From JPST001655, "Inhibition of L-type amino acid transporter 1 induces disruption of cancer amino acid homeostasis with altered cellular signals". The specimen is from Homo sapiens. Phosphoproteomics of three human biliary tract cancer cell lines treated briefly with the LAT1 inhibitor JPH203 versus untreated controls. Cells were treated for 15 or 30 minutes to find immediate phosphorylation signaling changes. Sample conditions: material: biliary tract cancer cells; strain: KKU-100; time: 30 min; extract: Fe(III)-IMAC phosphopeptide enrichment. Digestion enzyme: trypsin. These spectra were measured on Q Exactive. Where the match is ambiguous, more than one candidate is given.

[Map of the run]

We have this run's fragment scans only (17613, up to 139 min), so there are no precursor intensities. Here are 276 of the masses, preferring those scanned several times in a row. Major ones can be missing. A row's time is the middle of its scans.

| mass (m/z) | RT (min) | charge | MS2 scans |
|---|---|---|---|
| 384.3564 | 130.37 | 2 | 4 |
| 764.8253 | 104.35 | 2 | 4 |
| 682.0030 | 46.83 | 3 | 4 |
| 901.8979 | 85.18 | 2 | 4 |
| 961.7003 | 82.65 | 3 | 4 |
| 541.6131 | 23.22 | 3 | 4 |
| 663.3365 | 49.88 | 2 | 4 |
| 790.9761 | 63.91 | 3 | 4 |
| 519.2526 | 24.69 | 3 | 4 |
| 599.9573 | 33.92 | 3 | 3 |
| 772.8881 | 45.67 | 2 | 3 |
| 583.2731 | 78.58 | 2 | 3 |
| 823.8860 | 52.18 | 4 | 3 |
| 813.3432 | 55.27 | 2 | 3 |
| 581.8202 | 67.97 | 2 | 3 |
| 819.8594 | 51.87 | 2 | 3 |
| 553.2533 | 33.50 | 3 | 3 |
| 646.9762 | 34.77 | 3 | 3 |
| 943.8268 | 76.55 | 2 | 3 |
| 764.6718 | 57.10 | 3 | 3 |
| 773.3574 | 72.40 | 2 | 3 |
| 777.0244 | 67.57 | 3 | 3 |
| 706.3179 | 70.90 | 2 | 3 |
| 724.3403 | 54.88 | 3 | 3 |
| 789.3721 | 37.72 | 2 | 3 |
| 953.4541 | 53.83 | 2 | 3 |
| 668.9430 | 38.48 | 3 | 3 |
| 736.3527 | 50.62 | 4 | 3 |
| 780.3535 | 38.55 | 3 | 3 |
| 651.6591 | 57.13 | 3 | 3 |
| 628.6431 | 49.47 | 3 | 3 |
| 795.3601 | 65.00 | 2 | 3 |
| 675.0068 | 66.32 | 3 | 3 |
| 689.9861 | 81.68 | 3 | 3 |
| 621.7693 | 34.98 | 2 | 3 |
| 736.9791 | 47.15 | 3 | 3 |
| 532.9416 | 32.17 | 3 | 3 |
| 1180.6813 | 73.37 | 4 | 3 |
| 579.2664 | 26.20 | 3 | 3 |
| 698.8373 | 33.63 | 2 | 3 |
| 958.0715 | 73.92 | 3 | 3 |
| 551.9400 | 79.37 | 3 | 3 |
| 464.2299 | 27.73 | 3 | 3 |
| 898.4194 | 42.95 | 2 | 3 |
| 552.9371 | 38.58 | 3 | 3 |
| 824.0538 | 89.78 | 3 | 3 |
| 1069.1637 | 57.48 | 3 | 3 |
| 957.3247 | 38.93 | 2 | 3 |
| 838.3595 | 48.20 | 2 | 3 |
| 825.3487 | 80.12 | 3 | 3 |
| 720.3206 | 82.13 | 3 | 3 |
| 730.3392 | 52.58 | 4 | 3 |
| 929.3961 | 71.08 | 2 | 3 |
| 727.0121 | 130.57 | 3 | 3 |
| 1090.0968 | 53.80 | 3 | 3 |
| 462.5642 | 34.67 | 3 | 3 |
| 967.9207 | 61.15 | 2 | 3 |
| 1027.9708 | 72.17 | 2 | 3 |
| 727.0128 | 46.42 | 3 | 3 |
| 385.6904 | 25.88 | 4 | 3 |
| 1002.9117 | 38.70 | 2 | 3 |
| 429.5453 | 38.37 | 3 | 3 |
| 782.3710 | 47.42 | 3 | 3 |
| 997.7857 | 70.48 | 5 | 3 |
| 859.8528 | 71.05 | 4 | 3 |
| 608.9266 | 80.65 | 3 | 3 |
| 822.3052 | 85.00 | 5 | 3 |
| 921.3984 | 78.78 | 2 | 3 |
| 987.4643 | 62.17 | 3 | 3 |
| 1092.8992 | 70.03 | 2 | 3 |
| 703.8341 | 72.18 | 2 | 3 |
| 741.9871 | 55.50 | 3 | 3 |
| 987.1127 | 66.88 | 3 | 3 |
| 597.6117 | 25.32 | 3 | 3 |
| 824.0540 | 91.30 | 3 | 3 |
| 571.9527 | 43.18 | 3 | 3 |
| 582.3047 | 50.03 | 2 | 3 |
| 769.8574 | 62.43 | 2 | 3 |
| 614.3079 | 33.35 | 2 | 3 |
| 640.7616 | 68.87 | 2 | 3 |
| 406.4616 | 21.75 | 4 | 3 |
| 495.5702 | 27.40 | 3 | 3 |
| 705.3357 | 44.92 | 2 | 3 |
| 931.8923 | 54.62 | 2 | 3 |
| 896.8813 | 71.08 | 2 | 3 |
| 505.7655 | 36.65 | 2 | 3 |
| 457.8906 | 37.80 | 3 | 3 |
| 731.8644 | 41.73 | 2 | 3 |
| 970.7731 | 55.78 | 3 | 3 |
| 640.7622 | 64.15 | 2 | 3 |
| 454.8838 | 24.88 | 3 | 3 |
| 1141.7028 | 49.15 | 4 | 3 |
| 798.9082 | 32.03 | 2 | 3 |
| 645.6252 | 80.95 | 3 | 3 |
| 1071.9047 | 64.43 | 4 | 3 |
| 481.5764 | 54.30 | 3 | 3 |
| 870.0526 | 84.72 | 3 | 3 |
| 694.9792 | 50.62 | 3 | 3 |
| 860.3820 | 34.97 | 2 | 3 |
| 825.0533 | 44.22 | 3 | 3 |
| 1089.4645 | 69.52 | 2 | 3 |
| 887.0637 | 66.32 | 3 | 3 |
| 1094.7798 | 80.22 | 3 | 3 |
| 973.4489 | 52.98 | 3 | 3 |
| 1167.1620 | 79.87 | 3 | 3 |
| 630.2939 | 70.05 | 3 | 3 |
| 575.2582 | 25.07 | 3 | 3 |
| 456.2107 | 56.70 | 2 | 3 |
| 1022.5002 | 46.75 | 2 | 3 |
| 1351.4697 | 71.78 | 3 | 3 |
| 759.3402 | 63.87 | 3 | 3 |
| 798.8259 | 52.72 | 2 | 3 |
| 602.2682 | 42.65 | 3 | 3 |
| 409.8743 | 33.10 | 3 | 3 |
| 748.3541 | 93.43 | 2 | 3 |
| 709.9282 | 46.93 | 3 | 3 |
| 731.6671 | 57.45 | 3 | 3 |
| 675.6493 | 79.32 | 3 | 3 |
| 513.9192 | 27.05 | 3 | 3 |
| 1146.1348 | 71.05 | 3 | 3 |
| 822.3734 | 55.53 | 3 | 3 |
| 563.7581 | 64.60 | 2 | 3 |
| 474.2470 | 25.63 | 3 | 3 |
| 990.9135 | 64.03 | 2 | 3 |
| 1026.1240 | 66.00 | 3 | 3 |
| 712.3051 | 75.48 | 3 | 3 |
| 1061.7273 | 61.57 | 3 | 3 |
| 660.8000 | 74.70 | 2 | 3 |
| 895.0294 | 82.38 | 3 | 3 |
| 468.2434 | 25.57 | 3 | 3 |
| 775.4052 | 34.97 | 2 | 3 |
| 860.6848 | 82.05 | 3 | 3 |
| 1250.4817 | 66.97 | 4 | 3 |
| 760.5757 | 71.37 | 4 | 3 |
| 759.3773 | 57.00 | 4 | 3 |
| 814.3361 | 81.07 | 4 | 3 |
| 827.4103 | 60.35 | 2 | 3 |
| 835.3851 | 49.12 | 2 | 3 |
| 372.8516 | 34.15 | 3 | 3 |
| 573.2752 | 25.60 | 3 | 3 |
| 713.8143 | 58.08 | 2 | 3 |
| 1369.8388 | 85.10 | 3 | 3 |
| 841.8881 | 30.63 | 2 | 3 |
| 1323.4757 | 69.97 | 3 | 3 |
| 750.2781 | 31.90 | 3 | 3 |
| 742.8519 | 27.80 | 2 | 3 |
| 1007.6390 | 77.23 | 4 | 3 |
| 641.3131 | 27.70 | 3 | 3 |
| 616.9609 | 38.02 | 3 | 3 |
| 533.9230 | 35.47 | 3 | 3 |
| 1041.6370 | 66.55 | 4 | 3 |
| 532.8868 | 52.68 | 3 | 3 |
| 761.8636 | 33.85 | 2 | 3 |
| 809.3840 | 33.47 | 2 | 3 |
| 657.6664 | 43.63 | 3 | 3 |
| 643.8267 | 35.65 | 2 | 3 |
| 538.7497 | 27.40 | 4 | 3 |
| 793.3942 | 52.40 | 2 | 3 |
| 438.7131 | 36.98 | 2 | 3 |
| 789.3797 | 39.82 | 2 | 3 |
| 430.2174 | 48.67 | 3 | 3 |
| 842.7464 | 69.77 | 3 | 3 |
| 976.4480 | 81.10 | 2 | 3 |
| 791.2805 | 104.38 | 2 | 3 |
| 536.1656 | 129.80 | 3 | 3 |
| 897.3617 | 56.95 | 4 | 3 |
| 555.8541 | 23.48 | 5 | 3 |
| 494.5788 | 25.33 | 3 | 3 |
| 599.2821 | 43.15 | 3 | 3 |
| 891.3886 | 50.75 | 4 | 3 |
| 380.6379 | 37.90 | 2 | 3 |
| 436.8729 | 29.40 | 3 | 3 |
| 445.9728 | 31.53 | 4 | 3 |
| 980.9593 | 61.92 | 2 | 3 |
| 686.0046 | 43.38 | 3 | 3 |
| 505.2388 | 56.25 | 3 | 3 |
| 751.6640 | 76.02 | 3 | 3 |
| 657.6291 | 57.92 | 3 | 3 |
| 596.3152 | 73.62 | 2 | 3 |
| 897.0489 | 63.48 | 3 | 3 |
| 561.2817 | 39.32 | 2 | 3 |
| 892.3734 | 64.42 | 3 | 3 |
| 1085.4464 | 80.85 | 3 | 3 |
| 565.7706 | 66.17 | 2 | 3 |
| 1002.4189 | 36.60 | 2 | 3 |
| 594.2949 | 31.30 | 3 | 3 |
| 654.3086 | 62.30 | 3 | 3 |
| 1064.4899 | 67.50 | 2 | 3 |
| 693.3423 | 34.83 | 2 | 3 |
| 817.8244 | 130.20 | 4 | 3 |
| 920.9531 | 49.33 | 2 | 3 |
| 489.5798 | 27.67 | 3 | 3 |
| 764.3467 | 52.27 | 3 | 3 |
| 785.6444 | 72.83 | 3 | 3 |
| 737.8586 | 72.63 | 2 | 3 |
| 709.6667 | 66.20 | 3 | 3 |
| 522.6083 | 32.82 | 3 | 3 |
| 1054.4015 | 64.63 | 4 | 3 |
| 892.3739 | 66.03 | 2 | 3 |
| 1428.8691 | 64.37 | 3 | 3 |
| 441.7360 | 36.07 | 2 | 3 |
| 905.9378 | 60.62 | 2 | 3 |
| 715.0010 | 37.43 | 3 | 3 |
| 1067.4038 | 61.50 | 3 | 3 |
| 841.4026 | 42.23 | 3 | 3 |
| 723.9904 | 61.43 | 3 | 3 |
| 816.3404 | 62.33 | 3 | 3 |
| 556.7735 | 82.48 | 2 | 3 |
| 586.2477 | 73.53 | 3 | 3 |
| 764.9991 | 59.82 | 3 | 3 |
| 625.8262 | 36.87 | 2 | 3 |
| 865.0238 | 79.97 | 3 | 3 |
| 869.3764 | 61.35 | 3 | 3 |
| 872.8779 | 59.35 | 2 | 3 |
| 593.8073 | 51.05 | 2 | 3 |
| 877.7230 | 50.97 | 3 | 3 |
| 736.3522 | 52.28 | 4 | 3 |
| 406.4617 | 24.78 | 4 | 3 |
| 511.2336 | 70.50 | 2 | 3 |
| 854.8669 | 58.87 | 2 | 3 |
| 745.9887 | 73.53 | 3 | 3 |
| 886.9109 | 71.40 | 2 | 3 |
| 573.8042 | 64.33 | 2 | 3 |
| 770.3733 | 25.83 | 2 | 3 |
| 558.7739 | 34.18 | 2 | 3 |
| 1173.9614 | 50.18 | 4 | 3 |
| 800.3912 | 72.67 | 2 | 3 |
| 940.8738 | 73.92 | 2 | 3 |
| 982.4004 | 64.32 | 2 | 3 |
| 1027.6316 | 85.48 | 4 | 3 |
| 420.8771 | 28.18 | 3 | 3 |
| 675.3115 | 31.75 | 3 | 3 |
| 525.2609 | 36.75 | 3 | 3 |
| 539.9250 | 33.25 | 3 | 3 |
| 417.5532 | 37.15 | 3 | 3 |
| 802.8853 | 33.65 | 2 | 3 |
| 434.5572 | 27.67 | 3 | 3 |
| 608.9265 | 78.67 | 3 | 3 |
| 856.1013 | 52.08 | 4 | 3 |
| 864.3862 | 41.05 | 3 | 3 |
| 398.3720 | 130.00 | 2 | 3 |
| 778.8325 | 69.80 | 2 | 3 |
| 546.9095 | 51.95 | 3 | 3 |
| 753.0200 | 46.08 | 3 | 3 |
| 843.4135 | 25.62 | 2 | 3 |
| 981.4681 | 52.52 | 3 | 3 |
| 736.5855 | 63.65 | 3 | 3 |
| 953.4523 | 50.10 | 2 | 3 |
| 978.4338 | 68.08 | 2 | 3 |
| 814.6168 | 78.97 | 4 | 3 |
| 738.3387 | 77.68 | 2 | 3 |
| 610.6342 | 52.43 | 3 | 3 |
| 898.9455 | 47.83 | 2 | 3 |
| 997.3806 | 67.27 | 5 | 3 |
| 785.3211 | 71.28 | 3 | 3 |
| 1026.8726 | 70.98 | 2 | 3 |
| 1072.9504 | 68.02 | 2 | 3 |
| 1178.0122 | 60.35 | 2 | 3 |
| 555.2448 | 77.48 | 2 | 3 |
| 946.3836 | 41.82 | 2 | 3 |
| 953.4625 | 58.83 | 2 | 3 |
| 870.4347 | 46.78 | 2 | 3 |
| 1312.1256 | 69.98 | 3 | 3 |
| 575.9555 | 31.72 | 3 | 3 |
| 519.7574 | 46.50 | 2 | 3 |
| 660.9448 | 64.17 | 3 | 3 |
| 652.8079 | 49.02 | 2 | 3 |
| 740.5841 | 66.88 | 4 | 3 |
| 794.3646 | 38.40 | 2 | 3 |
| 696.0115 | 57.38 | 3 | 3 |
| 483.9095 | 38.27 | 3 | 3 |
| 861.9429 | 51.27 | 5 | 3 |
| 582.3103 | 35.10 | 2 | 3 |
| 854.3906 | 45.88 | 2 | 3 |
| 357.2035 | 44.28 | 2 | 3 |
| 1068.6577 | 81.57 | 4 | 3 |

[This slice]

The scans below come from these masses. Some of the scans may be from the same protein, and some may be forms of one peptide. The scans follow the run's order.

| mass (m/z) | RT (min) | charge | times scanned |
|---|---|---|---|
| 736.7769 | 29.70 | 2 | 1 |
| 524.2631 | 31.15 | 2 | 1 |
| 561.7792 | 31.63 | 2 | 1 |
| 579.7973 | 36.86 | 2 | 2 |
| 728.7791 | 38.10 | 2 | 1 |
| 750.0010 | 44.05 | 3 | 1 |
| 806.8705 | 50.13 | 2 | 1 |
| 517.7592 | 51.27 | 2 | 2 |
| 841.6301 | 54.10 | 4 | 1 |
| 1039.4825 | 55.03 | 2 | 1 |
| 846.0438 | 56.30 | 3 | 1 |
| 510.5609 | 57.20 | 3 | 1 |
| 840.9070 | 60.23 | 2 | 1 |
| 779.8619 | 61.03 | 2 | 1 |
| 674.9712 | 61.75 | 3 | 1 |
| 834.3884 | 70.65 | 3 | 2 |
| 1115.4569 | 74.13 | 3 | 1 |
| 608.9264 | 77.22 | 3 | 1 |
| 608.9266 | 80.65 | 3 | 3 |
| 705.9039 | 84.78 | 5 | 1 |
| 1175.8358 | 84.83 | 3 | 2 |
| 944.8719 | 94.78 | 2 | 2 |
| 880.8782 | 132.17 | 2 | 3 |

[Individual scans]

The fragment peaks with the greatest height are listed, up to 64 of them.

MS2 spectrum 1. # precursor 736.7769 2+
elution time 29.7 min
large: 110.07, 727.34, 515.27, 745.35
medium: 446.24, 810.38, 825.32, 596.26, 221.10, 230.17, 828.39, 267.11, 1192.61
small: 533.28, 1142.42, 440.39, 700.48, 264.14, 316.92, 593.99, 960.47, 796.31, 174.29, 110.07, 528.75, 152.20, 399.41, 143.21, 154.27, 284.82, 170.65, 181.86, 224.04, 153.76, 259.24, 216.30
Fragment ions:
mz,ion
110.07,Imm-H
230.17,whole tag
267.11,internal HE
446.24,b2
515.27,b3-H3PO4
727.34,b5-H3PO4
796.31,y7-CH4SO
825.32,b5
Ranked matches:
1) [TMT6plex]-TDS[Phospho]PDM[Oxidation]HEDT	0.90

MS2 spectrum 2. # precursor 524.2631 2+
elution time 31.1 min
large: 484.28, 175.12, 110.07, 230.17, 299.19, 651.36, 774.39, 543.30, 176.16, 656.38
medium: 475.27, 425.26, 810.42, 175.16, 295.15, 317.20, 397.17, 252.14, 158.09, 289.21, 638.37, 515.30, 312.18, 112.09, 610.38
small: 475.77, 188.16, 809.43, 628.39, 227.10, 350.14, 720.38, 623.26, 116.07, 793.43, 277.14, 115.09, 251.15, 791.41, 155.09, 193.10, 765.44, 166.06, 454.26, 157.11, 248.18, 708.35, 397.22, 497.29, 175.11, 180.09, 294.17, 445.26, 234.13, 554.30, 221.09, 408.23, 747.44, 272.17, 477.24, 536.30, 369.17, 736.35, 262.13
Fragment ions:
mz,ion
112.09,Imm-R-NH3
157.11,y1-H2O
158.09,y1-NH3
175.12,y1
230.17,whole tag
272.17,y2
369.17,a1
397.17,b1
475.27,parent-H3PO4^2
554.30,y5
651.36,y6
Ranked matches:
1) [TMT6plex]-S[Phospho]PPGQPR	0.98

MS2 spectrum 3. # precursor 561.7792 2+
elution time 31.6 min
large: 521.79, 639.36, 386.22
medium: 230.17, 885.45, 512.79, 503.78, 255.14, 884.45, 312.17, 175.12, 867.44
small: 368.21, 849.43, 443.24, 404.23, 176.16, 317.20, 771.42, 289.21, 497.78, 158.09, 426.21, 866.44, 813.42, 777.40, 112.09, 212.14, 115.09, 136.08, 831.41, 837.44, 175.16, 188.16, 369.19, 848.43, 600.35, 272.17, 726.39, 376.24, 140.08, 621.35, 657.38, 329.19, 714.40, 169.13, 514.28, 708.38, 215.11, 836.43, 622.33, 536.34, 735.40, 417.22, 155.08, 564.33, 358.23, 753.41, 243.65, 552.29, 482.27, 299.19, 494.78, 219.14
Fragment ions:
mz,ion
112.09,Imm-R-NH3
158.09,y1-NH3
175.12,y1
230.17,whole tag
255.14,y2-NH3
272.17,y2
289.21,a1
312.17,y3-NH3
317.20,b1
329.19,y3
369.19,y4-NH3
386.22,b2-H3PO4
426.21,y5-NH3
443.24,y5
512.79,parent-H3PO4^2
622.33,y7-NH3
639.36,y7
708.38,y8-H3PO4
753.41,b7-H3PO4
Ranked matches:
1) [TMT6plex]-SS[Phospho]PVGGGPR	0.95

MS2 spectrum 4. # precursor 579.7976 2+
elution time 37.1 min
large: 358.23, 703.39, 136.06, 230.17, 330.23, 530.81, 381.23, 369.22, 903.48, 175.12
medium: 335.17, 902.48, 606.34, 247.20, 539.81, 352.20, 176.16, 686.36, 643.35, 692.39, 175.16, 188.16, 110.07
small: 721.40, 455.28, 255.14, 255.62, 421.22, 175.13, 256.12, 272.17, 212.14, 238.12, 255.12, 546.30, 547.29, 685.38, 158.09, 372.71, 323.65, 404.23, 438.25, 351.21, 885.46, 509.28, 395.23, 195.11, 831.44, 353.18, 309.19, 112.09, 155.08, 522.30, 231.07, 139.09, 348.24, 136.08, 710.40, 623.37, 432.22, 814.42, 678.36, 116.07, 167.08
Fragment ions:
mz,ion
112.09,Imm-R-NH3
158.09,y1-NH3
175.12,y1
195.11,internal PP
230.17,whole tag
255.14,y2-NH3
272.17,y2
330.23,a1
351.21,y3-H2O
352.20,y3-NH3
358.23,b1
369.22,y3
438.25,y4-H3PO4
455.28,b2
509.28,y5-H3PO4
530.81,parent-H3PO4^2
623.37,b4
692.39,b5-H3PO4
703.39,y7-H3PO4
Ranked matches:
1) [TMT6plex]-QPPAS[Phospho]PPR	0.99

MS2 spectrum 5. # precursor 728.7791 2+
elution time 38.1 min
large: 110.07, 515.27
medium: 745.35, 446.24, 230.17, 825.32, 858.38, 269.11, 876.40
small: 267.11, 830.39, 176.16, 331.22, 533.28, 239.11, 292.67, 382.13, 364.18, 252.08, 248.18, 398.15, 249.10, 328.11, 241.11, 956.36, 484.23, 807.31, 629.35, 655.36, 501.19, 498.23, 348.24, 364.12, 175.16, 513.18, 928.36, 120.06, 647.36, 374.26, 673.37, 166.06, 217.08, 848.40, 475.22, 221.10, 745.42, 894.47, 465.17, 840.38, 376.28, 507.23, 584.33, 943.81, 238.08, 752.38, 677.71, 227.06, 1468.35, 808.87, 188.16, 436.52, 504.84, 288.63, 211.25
Fragment ions:
mz,ion
110.07,Imm-H
120.06,y1
217.08,y2-H2O
230.17,whole tag
239.11,internal HE-CO
241.11,internal MH-CO
249.10,internal HE-H2O
267.11,internal HE
269.11,internal MH
331.22,b1
364.12,internal HED-H2O
382.13,internal HED
398.15,internal MHE
446.24,b2
498.23,b7-H3PO4^2
501.19,y4
513.18,internal DMHE
515.27,b3-H3PO4
807.31,b5-H2O
825.32,b5
858.38,b6-H3PO4
928.36,a6
956.36,b6
Ranked matches:
1) [TMT6plex]-TDS[Phospho]PDMHEDT	0.99

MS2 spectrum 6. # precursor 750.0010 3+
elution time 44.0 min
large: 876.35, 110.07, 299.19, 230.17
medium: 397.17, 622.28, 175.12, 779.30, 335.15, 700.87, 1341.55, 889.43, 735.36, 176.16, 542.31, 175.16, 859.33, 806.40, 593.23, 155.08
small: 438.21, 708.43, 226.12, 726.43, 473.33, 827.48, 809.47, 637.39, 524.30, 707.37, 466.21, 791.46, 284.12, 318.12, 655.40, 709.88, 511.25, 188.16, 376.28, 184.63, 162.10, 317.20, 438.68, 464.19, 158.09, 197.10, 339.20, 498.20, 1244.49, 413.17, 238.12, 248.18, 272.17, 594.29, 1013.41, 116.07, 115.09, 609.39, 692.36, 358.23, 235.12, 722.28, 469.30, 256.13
Fragment ions:
mz,ion
110.07,Imm-H
155.08,internal PG
158.09,y1-NH3
175.12,y1
226.12,internal PQ
230.17,whole tag
235.12,internal HP
238.12,internal TPG-H2O
256.13,internal TPG
284.12,internal PGE
318.12,y2-NH3
335.15,y2
339.20,internal PQL
397.17,b1
413.17,internal PGEE
438.68,y7^2
464.19,y3
466.21,internal PGSSH
498.20,y8-H2O^2
524.30,b3-H3PO4
593.23,y4
594.29,a3
622.28,b3
637.39,b4-H3PO4
707.37,a4
708.43,b5-H3PO4
722.28,y5
735.36,b4
779.30,y6
806.40,b5
809.47,b6-H3PO4
859.33,y7-NH3
876.35,y7
889.43,b6-H2O
1013.41,y8
1244.49,y11
1341.55,y12
Ranked matches:
1) [TMT6plex]-S[Phospho]PQLATPGSSHPGEEEC[Carbamidomethyl]R	0.99

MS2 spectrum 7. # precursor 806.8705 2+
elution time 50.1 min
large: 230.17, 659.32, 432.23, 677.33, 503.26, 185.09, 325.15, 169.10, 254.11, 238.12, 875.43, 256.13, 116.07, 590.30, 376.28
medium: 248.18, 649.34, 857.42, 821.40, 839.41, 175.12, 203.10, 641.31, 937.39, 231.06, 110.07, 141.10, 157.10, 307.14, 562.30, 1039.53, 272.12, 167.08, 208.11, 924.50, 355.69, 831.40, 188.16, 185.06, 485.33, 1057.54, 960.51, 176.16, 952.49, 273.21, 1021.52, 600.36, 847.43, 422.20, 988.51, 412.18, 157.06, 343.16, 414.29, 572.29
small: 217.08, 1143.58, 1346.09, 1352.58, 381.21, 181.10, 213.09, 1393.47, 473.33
Fragment ions:
mz,ion
116.07,y1
185.09,y2-H2O
203.10,y2
230.17,whole tag
238.12,internal PAS-H2O
256.13,internal PAS
272.12,y3-H2O
343.16,y4-H2O
432.23,b2
503.26,b3
562.30,a4
572.29,b4-H2O
590.30,b4
649.34,a5
659.32,b5-H2O
677.33,b5
847.43,a7
857.42,b7-H2O
875.43,b7
960.51,a8
988.51,b8
1057.54,b9-H3PO4
Ranked matches:
1) [TMT6plex]-SDASSPTIS[Phospho]PASSP	0.95

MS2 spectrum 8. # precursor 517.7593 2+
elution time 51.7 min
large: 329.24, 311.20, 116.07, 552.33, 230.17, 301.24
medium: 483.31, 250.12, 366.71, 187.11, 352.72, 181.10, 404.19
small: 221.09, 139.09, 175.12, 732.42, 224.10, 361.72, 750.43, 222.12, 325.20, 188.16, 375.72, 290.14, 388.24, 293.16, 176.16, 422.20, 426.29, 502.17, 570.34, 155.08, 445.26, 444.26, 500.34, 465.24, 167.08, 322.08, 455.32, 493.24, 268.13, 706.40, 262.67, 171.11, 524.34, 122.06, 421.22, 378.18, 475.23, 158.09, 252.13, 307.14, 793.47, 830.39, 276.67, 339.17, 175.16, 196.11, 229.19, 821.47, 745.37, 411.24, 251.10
Fragment ions: none
Ranked matches: none found

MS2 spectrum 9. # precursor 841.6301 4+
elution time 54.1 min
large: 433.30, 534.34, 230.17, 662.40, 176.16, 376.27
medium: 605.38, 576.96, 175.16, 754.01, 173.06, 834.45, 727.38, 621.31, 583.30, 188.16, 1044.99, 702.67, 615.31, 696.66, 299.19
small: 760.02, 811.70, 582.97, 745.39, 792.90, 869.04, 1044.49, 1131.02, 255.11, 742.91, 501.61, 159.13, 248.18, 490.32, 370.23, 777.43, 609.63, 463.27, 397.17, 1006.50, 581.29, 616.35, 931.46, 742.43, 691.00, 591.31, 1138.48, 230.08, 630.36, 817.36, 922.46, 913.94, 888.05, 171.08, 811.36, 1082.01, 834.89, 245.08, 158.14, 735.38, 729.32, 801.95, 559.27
Fragment ions:
mz,ion
173.06,internal DG
230.08,internal GDG
230.17,whole tag
245.08,internal ED
370.23,b2-H3PO4
376.27,y1
397.17,b1
433.30,y2
534.34,y3
581.29,b3
583.30,b6-NH3^2
605.38,y4
609.63,b11^3
662.40,y5
727.38,b5-H3PO4
729.32,b14^3
742.91,b9-H3PO4^2
777.43,y6
834.45,y7
922.46,b12-H3PO4^2
1006.50,y9
1044.49,b14-H3PO4^2
1044.99,b14-H3PO4^2+i
Ranked matches:
1) [TMT6plex]-S[Phospho]ALEDK[TMT6plex]ERDEDDEDGDGDGDGATGK[TMT6plex]	0.99

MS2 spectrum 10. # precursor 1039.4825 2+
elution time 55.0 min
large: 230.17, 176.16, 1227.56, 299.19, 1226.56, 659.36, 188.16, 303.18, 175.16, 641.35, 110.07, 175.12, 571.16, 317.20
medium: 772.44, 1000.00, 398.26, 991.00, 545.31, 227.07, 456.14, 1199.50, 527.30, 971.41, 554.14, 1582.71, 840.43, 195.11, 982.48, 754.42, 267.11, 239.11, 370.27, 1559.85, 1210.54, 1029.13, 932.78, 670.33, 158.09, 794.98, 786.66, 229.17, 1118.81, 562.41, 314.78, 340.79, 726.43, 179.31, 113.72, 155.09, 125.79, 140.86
Fragment ions:
mz,ion
110.07,Imm-H
158.09,y1-NH3
175.12,y1
230.17,whole tag
303.18,y2
398.26,b2-H3PO4
527.30,b3-H3PO4
641.35,b4-H3PO4
670.33,y5
754.42,b5-H3PO4
840.43,y7
1226.56,y10
1227.56,y10+i
1582.71,y13
Ranked matches:
1) [TMT6plex]-S[Phospho]VENLPEC[Carbamidomethyl]GITHEQR	0.99

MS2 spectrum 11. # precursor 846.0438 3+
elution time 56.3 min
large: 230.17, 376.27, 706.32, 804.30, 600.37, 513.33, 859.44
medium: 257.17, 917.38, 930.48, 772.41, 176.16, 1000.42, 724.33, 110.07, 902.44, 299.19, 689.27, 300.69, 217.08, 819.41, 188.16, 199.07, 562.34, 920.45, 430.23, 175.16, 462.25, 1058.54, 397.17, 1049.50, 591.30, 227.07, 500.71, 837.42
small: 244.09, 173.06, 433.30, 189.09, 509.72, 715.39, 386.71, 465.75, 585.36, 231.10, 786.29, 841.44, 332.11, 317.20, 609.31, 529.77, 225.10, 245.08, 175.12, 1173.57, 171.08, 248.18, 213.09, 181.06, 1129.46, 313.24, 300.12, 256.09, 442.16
Fragment ions:
mz,ion
110.07,Imm-H
173.06,internal DG
189.09,internal ES-CO
199.07,internal ES-H2O
213.09,internal TE-H2O
217.08,internal ES
225.10,internal SH
227.07,internal ED-H2O
230.17,whole tag
231.10,internal TE
244.09,internal DGA
245.08,internal ED
257.17,y2^2
300.69,y3^2
332.11,internal SED
376.27,y1
386.71,y5^2
397.17,b1
430.23,y6^2
462.25,b2-H3PO4
465.75,y7^2
513.33,y2
529.77,y9^2
591.30,b3-H3PO4
600.37,y3
689.27,b3
706.32,b4-H3PO4
715.39,y4
772.41,y5
786.29,b4-H2O
804.30,b4
819.41,b5-H3PO4
859.44,y6
917.38,b5
920.45,b6-H3PO4
930.48,y7
1000.42,b6-H2O
1049.50,b7-H3PO4
1058.54,y9
1129.46,b7-H2O
1173.57,y10
Ranked matches:
1) [TMT6plex]-S[Phospho]YEDLTESEDGAASGDSHK[TMT6plex]	0.99

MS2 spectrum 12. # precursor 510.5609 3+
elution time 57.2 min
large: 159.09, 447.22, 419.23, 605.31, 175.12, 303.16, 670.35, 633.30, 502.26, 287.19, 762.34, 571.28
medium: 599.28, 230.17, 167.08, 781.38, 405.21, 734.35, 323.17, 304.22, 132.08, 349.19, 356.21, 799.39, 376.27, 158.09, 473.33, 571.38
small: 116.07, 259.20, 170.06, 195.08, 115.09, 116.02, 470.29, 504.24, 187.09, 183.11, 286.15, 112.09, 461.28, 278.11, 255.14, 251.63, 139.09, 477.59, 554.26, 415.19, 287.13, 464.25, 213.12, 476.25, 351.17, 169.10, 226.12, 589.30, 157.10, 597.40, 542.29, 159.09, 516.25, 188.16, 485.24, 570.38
Fragment ions:
mz,ion
112.09,Imm-R-NH3
158.09,y1-NH3
159.09,Imm-W
175.12,y1
230.17,whole tag
251.63,y4^2
259.20,a1
287.13,y2-NH3
287.19,b1
405.21,y3
419.23,a2
447.22,b2
485.24,y4-NH3
502.26,y4
571.28,y5-H3PO4
605.31,a3
633.30,b3
670.35,y6-H3PO4
734.35,a4
762.34,b4
799.39,y7-H3PO4
Ranked matches:
1) [TMT6plex]-GC[Carbamidomethyl]WEVS[Phospho]PTER	0.99

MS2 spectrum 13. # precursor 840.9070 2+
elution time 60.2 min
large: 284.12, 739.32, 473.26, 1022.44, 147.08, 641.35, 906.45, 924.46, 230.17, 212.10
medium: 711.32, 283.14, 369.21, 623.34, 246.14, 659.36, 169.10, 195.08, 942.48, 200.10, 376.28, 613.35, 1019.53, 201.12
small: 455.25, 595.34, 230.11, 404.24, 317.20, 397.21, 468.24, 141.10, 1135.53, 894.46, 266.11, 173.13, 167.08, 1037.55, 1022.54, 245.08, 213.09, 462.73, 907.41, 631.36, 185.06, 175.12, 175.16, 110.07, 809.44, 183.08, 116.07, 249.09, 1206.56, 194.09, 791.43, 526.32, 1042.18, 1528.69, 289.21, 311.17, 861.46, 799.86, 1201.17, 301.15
Fragment ions:
mz,ion
141.10,internal PA-CO
147.08,y1
169.10,internal PA
173.13,internal TV-CO
200.10,internal AQ
201.12,internal TV
212.10,internal QT-H2O
230.11,internal QT
230.17,whole tag
246.14,y2
283.14,internal AQT-H2O
284.12,internal PAD
289.21,a1
301.15,internal AQT
317.20,b1
397.21,internal PADI
404.24,b2
468.24,internal PADIA
473.26,b3-H3PO4
641.35,b5-H3PO4
711.32,a5
739.32,b5
809.44,b7-H3PO4
907.41,b7
924.46,b8-H3PO4
1022.44,b8
1037.55,b9-H3PO4
1135.53,b9
1206.56,b10
Ranked matches:
1) [TMT6plex]-SSS[Phospho]PAPADIAQTVQ	0.98

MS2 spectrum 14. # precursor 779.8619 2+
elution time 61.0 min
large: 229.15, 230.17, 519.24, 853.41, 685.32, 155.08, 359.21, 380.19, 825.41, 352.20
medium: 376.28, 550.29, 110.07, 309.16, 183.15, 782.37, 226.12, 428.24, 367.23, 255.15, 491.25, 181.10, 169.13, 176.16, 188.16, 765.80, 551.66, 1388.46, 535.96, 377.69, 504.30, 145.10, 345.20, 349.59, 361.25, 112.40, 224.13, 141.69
Fragment ions: none
Ranked matches: no confident match

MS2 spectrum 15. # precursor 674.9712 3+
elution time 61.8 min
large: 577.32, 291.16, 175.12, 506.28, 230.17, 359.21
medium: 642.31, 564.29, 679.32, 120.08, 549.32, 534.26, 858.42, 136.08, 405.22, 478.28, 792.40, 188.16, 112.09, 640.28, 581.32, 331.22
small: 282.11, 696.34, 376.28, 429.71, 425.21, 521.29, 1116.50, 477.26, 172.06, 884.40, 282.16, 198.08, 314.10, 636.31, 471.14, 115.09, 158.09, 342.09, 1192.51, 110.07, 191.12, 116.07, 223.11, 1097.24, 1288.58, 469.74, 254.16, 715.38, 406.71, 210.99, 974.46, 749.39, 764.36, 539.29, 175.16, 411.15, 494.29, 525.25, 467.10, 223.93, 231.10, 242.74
Fragment ions:
mz,ion
112.09,Imm-R-NH3
120.08,Imm-F
136.08,Imm-Y
158.09,y1-NH3
175.12,y1
230.17,whole tag
282.16,y4-H2O^2
291.16,y4^2
331.22,y2
359.21,b1
405.22,y6^2
469.74,y7^2
477.26,y3-NH3
478.28,a2
494.29,y3
506.28,b2
525.25,y8-H2O^2
534.26,y8^2
549.32,a3
564.29,y4-NH3
577.32,b3
581.32,y4
642.31,parent-H3PO4^3
679.32,y5-NH3
696.34,y5
792.40,y6-NH3
858.42,b6-H3PO4
1116.50,b8-H3PO4
Ranked matches:
1) [TMT6plex]-EFAPS[Phospho]DEELDSYRR	0.99

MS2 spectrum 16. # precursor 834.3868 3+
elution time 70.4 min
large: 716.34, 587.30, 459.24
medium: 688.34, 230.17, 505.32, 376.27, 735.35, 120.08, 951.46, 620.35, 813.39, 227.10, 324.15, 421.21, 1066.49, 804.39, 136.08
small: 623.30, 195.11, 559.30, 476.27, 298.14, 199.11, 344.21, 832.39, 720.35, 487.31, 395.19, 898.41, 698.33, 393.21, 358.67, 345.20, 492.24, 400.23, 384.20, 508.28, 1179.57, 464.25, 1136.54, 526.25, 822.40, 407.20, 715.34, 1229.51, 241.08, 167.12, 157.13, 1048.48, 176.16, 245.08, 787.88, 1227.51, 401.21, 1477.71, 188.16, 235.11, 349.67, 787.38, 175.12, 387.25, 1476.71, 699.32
Fragment ions:
mz,ion
120.08,Imm-F
230.17,whole tag
376.27,y1
459.24,b3
559.30,a4
587.30,b4
787.38,y4-H3PO4
813.39,b6
Ranked matches:
1) [TMT6plex]-GDGQPEQK[TMT6plex]T[Phospho]HT[Phospho]T[Phospho]FK[TMT6plex]	0.50
2) [TMT6plex]-GDGQEPQK[TMT6plex]T[Phospho]HT[Phospho]T[Phospho]FK[TMT6plex]	0.10
Two adjacent residues could be the other way round.

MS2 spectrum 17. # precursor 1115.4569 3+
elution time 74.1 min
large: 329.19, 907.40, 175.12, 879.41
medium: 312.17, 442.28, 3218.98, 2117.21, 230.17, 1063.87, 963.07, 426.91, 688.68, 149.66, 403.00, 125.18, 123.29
Fragment ions:
mz,ion
175.12,y1
230.17,whole tag
312.17,y3-NH3
329.19,y3
442.28,y4
879.41,a6
907.40,b6
Ranked matches:
1) [TMT6plex]-TC[Carbamidomethyl]ETGEPMEAES[Phospho]GDTSSEGPAQVY[Phospho]LPGR	0.05
2) [TMT6plex]-TC[Carbamidomethyl]ETGEPMEAESGDTSS[Phospho]EGPAQVY[Phospho]LPGR	0.05
3) [TMT6plex]-TC[Carbamidomethyl]ETGEPMEAES[Phospho]GDTSS[Phospho]EGPAQVYLPGR	0.05
4) [TMT6plex]-TC[Carbamidomethyl]ETGEPMEAESGDTS[Phospho]SEGPAQVY[Phospho]LPGR	0.05
Same sequence; the site is what is uncertain.

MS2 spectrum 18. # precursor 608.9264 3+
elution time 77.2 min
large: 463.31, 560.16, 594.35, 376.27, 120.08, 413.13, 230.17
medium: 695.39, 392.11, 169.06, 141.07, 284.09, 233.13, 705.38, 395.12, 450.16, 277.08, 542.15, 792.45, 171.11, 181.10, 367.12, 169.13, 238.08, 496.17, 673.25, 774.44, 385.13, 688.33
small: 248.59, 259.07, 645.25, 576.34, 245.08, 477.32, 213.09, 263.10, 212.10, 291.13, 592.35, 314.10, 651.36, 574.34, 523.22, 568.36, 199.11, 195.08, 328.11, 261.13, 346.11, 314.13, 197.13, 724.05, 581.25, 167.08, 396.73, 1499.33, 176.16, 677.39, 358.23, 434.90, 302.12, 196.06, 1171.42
Fragment ions:
mz,ion
120.08,Imm-F
169.06,b2-H3PO4
171.11,internal PT-CO
181.10,internal PT-H2O
199.11,internal PT
213.09,internal DP
230.17,whole tag
233.13,internal M[Oxidation]I-CO
245.08,internal DE
259.07,internal EM[Oxidation]-H2O
261.13,internal M[Oxidation]I
263.10,internal FD
277.08,internal EM[Oxidation]
284.09,b3-H3PO4
314.13,internal DPT
376.27,y1
392.11,internal DEM[Oxidation]
396.73,y5^2
413.13,b4-H3PO4
463.31,y2
523.22,internal M[Oxidation]IFD
560.16,b5-H3PO4
576.34,y3-H2O
594.35,y3
673.25,b6-H3PO4
677.39,y4-H2O
695.39,y4
774.44,y5-H2O
792.45,y5
Ranked matches:
1) [Acetyl]-S[Phospho]GDEM[Oxidation]IFDPTMSK[TMT6plex]	0.99

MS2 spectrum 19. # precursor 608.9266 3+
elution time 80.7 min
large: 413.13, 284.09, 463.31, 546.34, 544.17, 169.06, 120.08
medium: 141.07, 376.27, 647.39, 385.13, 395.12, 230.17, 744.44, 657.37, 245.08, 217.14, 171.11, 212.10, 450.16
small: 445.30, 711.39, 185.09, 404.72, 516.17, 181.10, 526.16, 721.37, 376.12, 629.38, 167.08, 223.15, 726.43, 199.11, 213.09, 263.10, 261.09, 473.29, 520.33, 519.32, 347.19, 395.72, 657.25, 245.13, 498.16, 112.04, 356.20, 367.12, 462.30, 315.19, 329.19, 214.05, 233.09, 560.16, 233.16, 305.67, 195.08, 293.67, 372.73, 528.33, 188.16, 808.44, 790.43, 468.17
Fragment ions:
mz,ion
120.08,Imm-F
169.06,b2-H3PO4
171.11,internal PT-CO
181.10,internal PT-H2O
185.09,internal DP-CO
199.11,internal PT
213.09,internal DP
217.14,internal MI-CO
223.15,y2-H2O^2
230.17,whole tag
233.09,internal EM-CO
245.08,internal DE
245.13,internal MI
261.09,internal EM
263.10,internal FD
284.09,b3-H3PO4
305.67,y3^2
347.19,y4-H2O^2
356.20,y4^2
372.73,y5-CH4SO^2
376.12,internal DEM
376.27,y1
395.72,y5-H2O^2
404.72,y5^2
413.13,b4-H3PO4
445.30,y2-H2O
463.31,y2
544.17,b5-H3PO4
546.34,y3-CH4SO
647.39,y4-CH4SO
657.25,b6-H3PO4
711.39,y4
744.44,y5-CH4SO
790.43,y5-H2O
808.44,y5
Ranked matches:
1) [Acetyl]-S[Phospho]GDEMIFDPTM[Oxidation]SK[TMT6plex]	0.99

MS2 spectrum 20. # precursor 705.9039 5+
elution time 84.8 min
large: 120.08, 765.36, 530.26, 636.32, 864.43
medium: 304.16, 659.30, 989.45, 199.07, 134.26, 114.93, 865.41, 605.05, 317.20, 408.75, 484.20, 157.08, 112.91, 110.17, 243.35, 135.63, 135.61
Fragment ions:
mz,ion
120.08,Imm-F
304.16,y2
484.20,internal EPQE
530.26,y4
636.32,b3
659.30,y5
765.36,b4
864.43,b5
Ranked matches:
1) [TMT6plex]-YQDEVFGGFVTEPQEES[Phospho]EEEVEEPEER	0.35
2) [TMT6plex]-YQDEVFGGFVT[Phospho]EPQEESEEEVEEPEER	0.20
Same sequence; the site is what is uncertain.

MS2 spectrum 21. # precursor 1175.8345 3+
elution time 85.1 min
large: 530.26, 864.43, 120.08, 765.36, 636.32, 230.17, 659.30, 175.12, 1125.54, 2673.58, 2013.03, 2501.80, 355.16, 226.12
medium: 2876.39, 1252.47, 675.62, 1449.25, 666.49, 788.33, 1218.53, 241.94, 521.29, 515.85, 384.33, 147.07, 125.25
Fragment ions:
mz,ion
120.08,Imm-F
175.12,y1
226.12,internal PQ
230.17,whole tag
355.16,internal EPQ
521.29,b2
530.26,y4
636.32,b3
659.30,y5
765.36,b4
788.33,y6
864.43,b5
1125.54,b8
Ranked matches:
1) [TMT6plex]-YQDEVFGGFVTEPQEES[Phospho]EEEVEEPEER	0.65
2) [TMT6plex]-YQDEVFGGFVT[Phospho]EPQEESEEEVEEPEER	0.25
Same sequence; the site is what is uncertain.

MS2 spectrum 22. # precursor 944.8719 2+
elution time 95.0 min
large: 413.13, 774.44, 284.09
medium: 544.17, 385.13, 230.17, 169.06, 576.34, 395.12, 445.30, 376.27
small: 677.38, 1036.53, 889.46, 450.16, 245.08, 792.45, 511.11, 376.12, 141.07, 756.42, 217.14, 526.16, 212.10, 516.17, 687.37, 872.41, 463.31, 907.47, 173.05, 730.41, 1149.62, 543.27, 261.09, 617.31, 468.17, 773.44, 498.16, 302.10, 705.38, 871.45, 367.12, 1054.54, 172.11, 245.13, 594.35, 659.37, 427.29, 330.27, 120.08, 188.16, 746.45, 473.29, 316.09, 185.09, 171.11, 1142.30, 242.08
Fragment ions:
mz,ion
120.08,Imm-F
169.06,b2-H3PO4
173.05,internal GD
217.14,internal MI-CO
230.17,whole tag
245.08,internal DE
245.13,internal MI
261.09,internal EM
284.09,b3-H3PO4
302.10,internal GDE
376.12,internal DEM
376.27,y1
413.13,b4-H3PO4
445.30,y2-H3PO4
511.11,b4
543.27,y2
544.17,b5-H3PO4
576.34,y3-H3PO4
677.38,y4-H3PO4
774.44,y5-H3PO4
872.41,y5
889.46,y6-H3PO4
1036.53,y7-H3PO4
1149.62,y8-H3PO4
Ranked matches:
1) [Acetyl]-S[Phospho]GDEMIFDPTMS[Phospho]K[TMT6plex]	0.90
2) [Acetyl]-S[Phospho]GDEMIFDPT[Phospho]MSK[TMT6plex]	0.10
Same sequence; the site is what is uncertain.

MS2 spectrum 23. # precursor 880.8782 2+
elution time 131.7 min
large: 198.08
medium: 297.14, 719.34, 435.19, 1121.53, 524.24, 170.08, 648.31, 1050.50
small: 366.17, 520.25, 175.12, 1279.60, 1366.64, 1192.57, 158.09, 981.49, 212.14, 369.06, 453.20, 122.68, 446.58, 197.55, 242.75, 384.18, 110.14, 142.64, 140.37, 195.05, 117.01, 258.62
Fragment ions: none
Ranked matches: no reliable match

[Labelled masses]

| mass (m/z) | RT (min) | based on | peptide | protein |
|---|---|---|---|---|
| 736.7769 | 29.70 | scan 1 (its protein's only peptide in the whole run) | [TMT6plex]-TDS[Phospho]PDM[Oxidation]HEDT | DDA1 (rests on one peptide) |
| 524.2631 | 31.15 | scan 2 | [TMT6plex]-S[Phospho]PPGQPR | PRR14 |
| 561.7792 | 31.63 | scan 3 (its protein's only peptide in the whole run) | [TMT6plex]-SS[Phospho]PVGGGPR | CDC42EP1 (rests on one peptide) |
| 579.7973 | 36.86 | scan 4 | [TMT6plex]-QPPAS[Phospho]PPR | PRR14 |
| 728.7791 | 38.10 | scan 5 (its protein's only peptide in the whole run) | [TMT6plex]-TDS[Phospho]PDMHEDT | DDA1 (rests on one peptide) |
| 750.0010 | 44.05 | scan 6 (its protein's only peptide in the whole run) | [TMT6plex]-S[Phospho]PQLATPGSSHPGEEEC[Carbamidomethyl]R | SETD5 (rests on one peptide) |
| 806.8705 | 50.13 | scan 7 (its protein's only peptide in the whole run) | [TMT6plex]-SDASSPTIS[Phospho]PASSP | KLF13 (rests on one peptide) |
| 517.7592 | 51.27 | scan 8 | unknown | - |
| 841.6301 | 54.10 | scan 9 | [TMT6plex]-S[Phospho]ALEDK[TMT6plex]ERDEDDEDGDGDGDGATGK[TMT6plex] | METAP2 |
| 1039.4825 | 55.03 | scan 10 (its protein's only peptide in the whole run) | [TMT6plex]-S[Phospho]VENLPEC[Carbamidomethyl]GITHEQR | PI4KB (or a close relative) (rests on one peptide) |
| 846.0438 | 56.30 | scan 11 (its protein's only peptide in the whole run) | [TMT6plex]-S[Phospho]YEDLTESEDGAASGDSHK[TMT6plex] | MON1A (rests on one peptide) |
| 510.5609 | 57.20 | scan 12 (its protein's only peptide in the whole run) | [TMT6plex]-GC[Carbamidomethyl]WEVS[Phospho]PTER | ASPM (rests on one peptide) |
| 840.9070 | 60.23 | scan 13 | [TMT6plex]-SSS[Phospho]PAPADIAQTVQ | G3BP1 |
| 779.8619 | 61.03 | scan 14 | unknown | - |
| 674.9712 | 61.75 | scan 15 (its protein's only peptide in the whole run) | [TMT6plex]-EFAPS[Phospho]DEELDSYRR | SPAG7 (rests on one peptide) |
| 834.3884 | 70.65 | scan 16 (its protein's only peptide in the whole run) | [TMT6plex]-GDGQPEQK[TMT6plex]T[Phospho]HT[Phospho]T[Phospho]FK[TMT6plex] (only a guess) | ZNF280A, if the peptide is right (rests on one peptide) |
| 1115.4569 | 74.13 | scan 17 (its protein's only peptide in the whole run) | [TMT6plex]-TC[Carbamidomethyl]ETGEPMEAES[Phospho]GDTSSEGPAQVY[Phospho]LPGR (only a guess) | GRWD1, if the peptide is right (rests on one peptide) |
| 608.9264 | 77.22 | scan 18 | [Acetyl]-S[Phospho]GDEM[Oxidation]IFDPTMSK[TMT6plex] | EIF2S2 |
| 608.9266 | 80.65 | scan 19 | [Acetyl]-S[Phospho]GDEMIFDPTM[Oxidation]SK[TMT6plex] | EIF2S2 |
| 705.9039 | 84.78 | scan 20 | [TMT6plex]-YQDEVFGGFVTEPQEES[Phospho]EEEVEEPEER (only a guess) | G3BP1, if the peptide is right |
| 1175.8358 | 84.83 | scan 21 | [TMT6plex]-YQDEVFGGFVTEPQEES[Phospho]EEEVEEPEER (site uncertain) | G3BP1 |
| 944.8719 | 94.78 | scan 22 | [Acetyl]-S[Phospho]GDEMIFDPTMS[Phospho]K[TMT6plex] (site uncertain) | EIF2S2 |
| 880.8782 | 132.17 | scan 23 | unknown | - |

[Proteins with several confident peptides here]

- Scans 2 and 4: 2 peptides of Proline-rich protein 14 (PRR14, Q9BWN1). These scans cover residues 8-14 and 89-96 of its 585 residues.
- Scans 13 and 21: 2 peptides of Ras GTPase-activating protein-binding protein 1 (G3BP1, Q13283). These scans cover residues 133-159 and 230-243 of its 466 residues. Scan 20 may belong here too.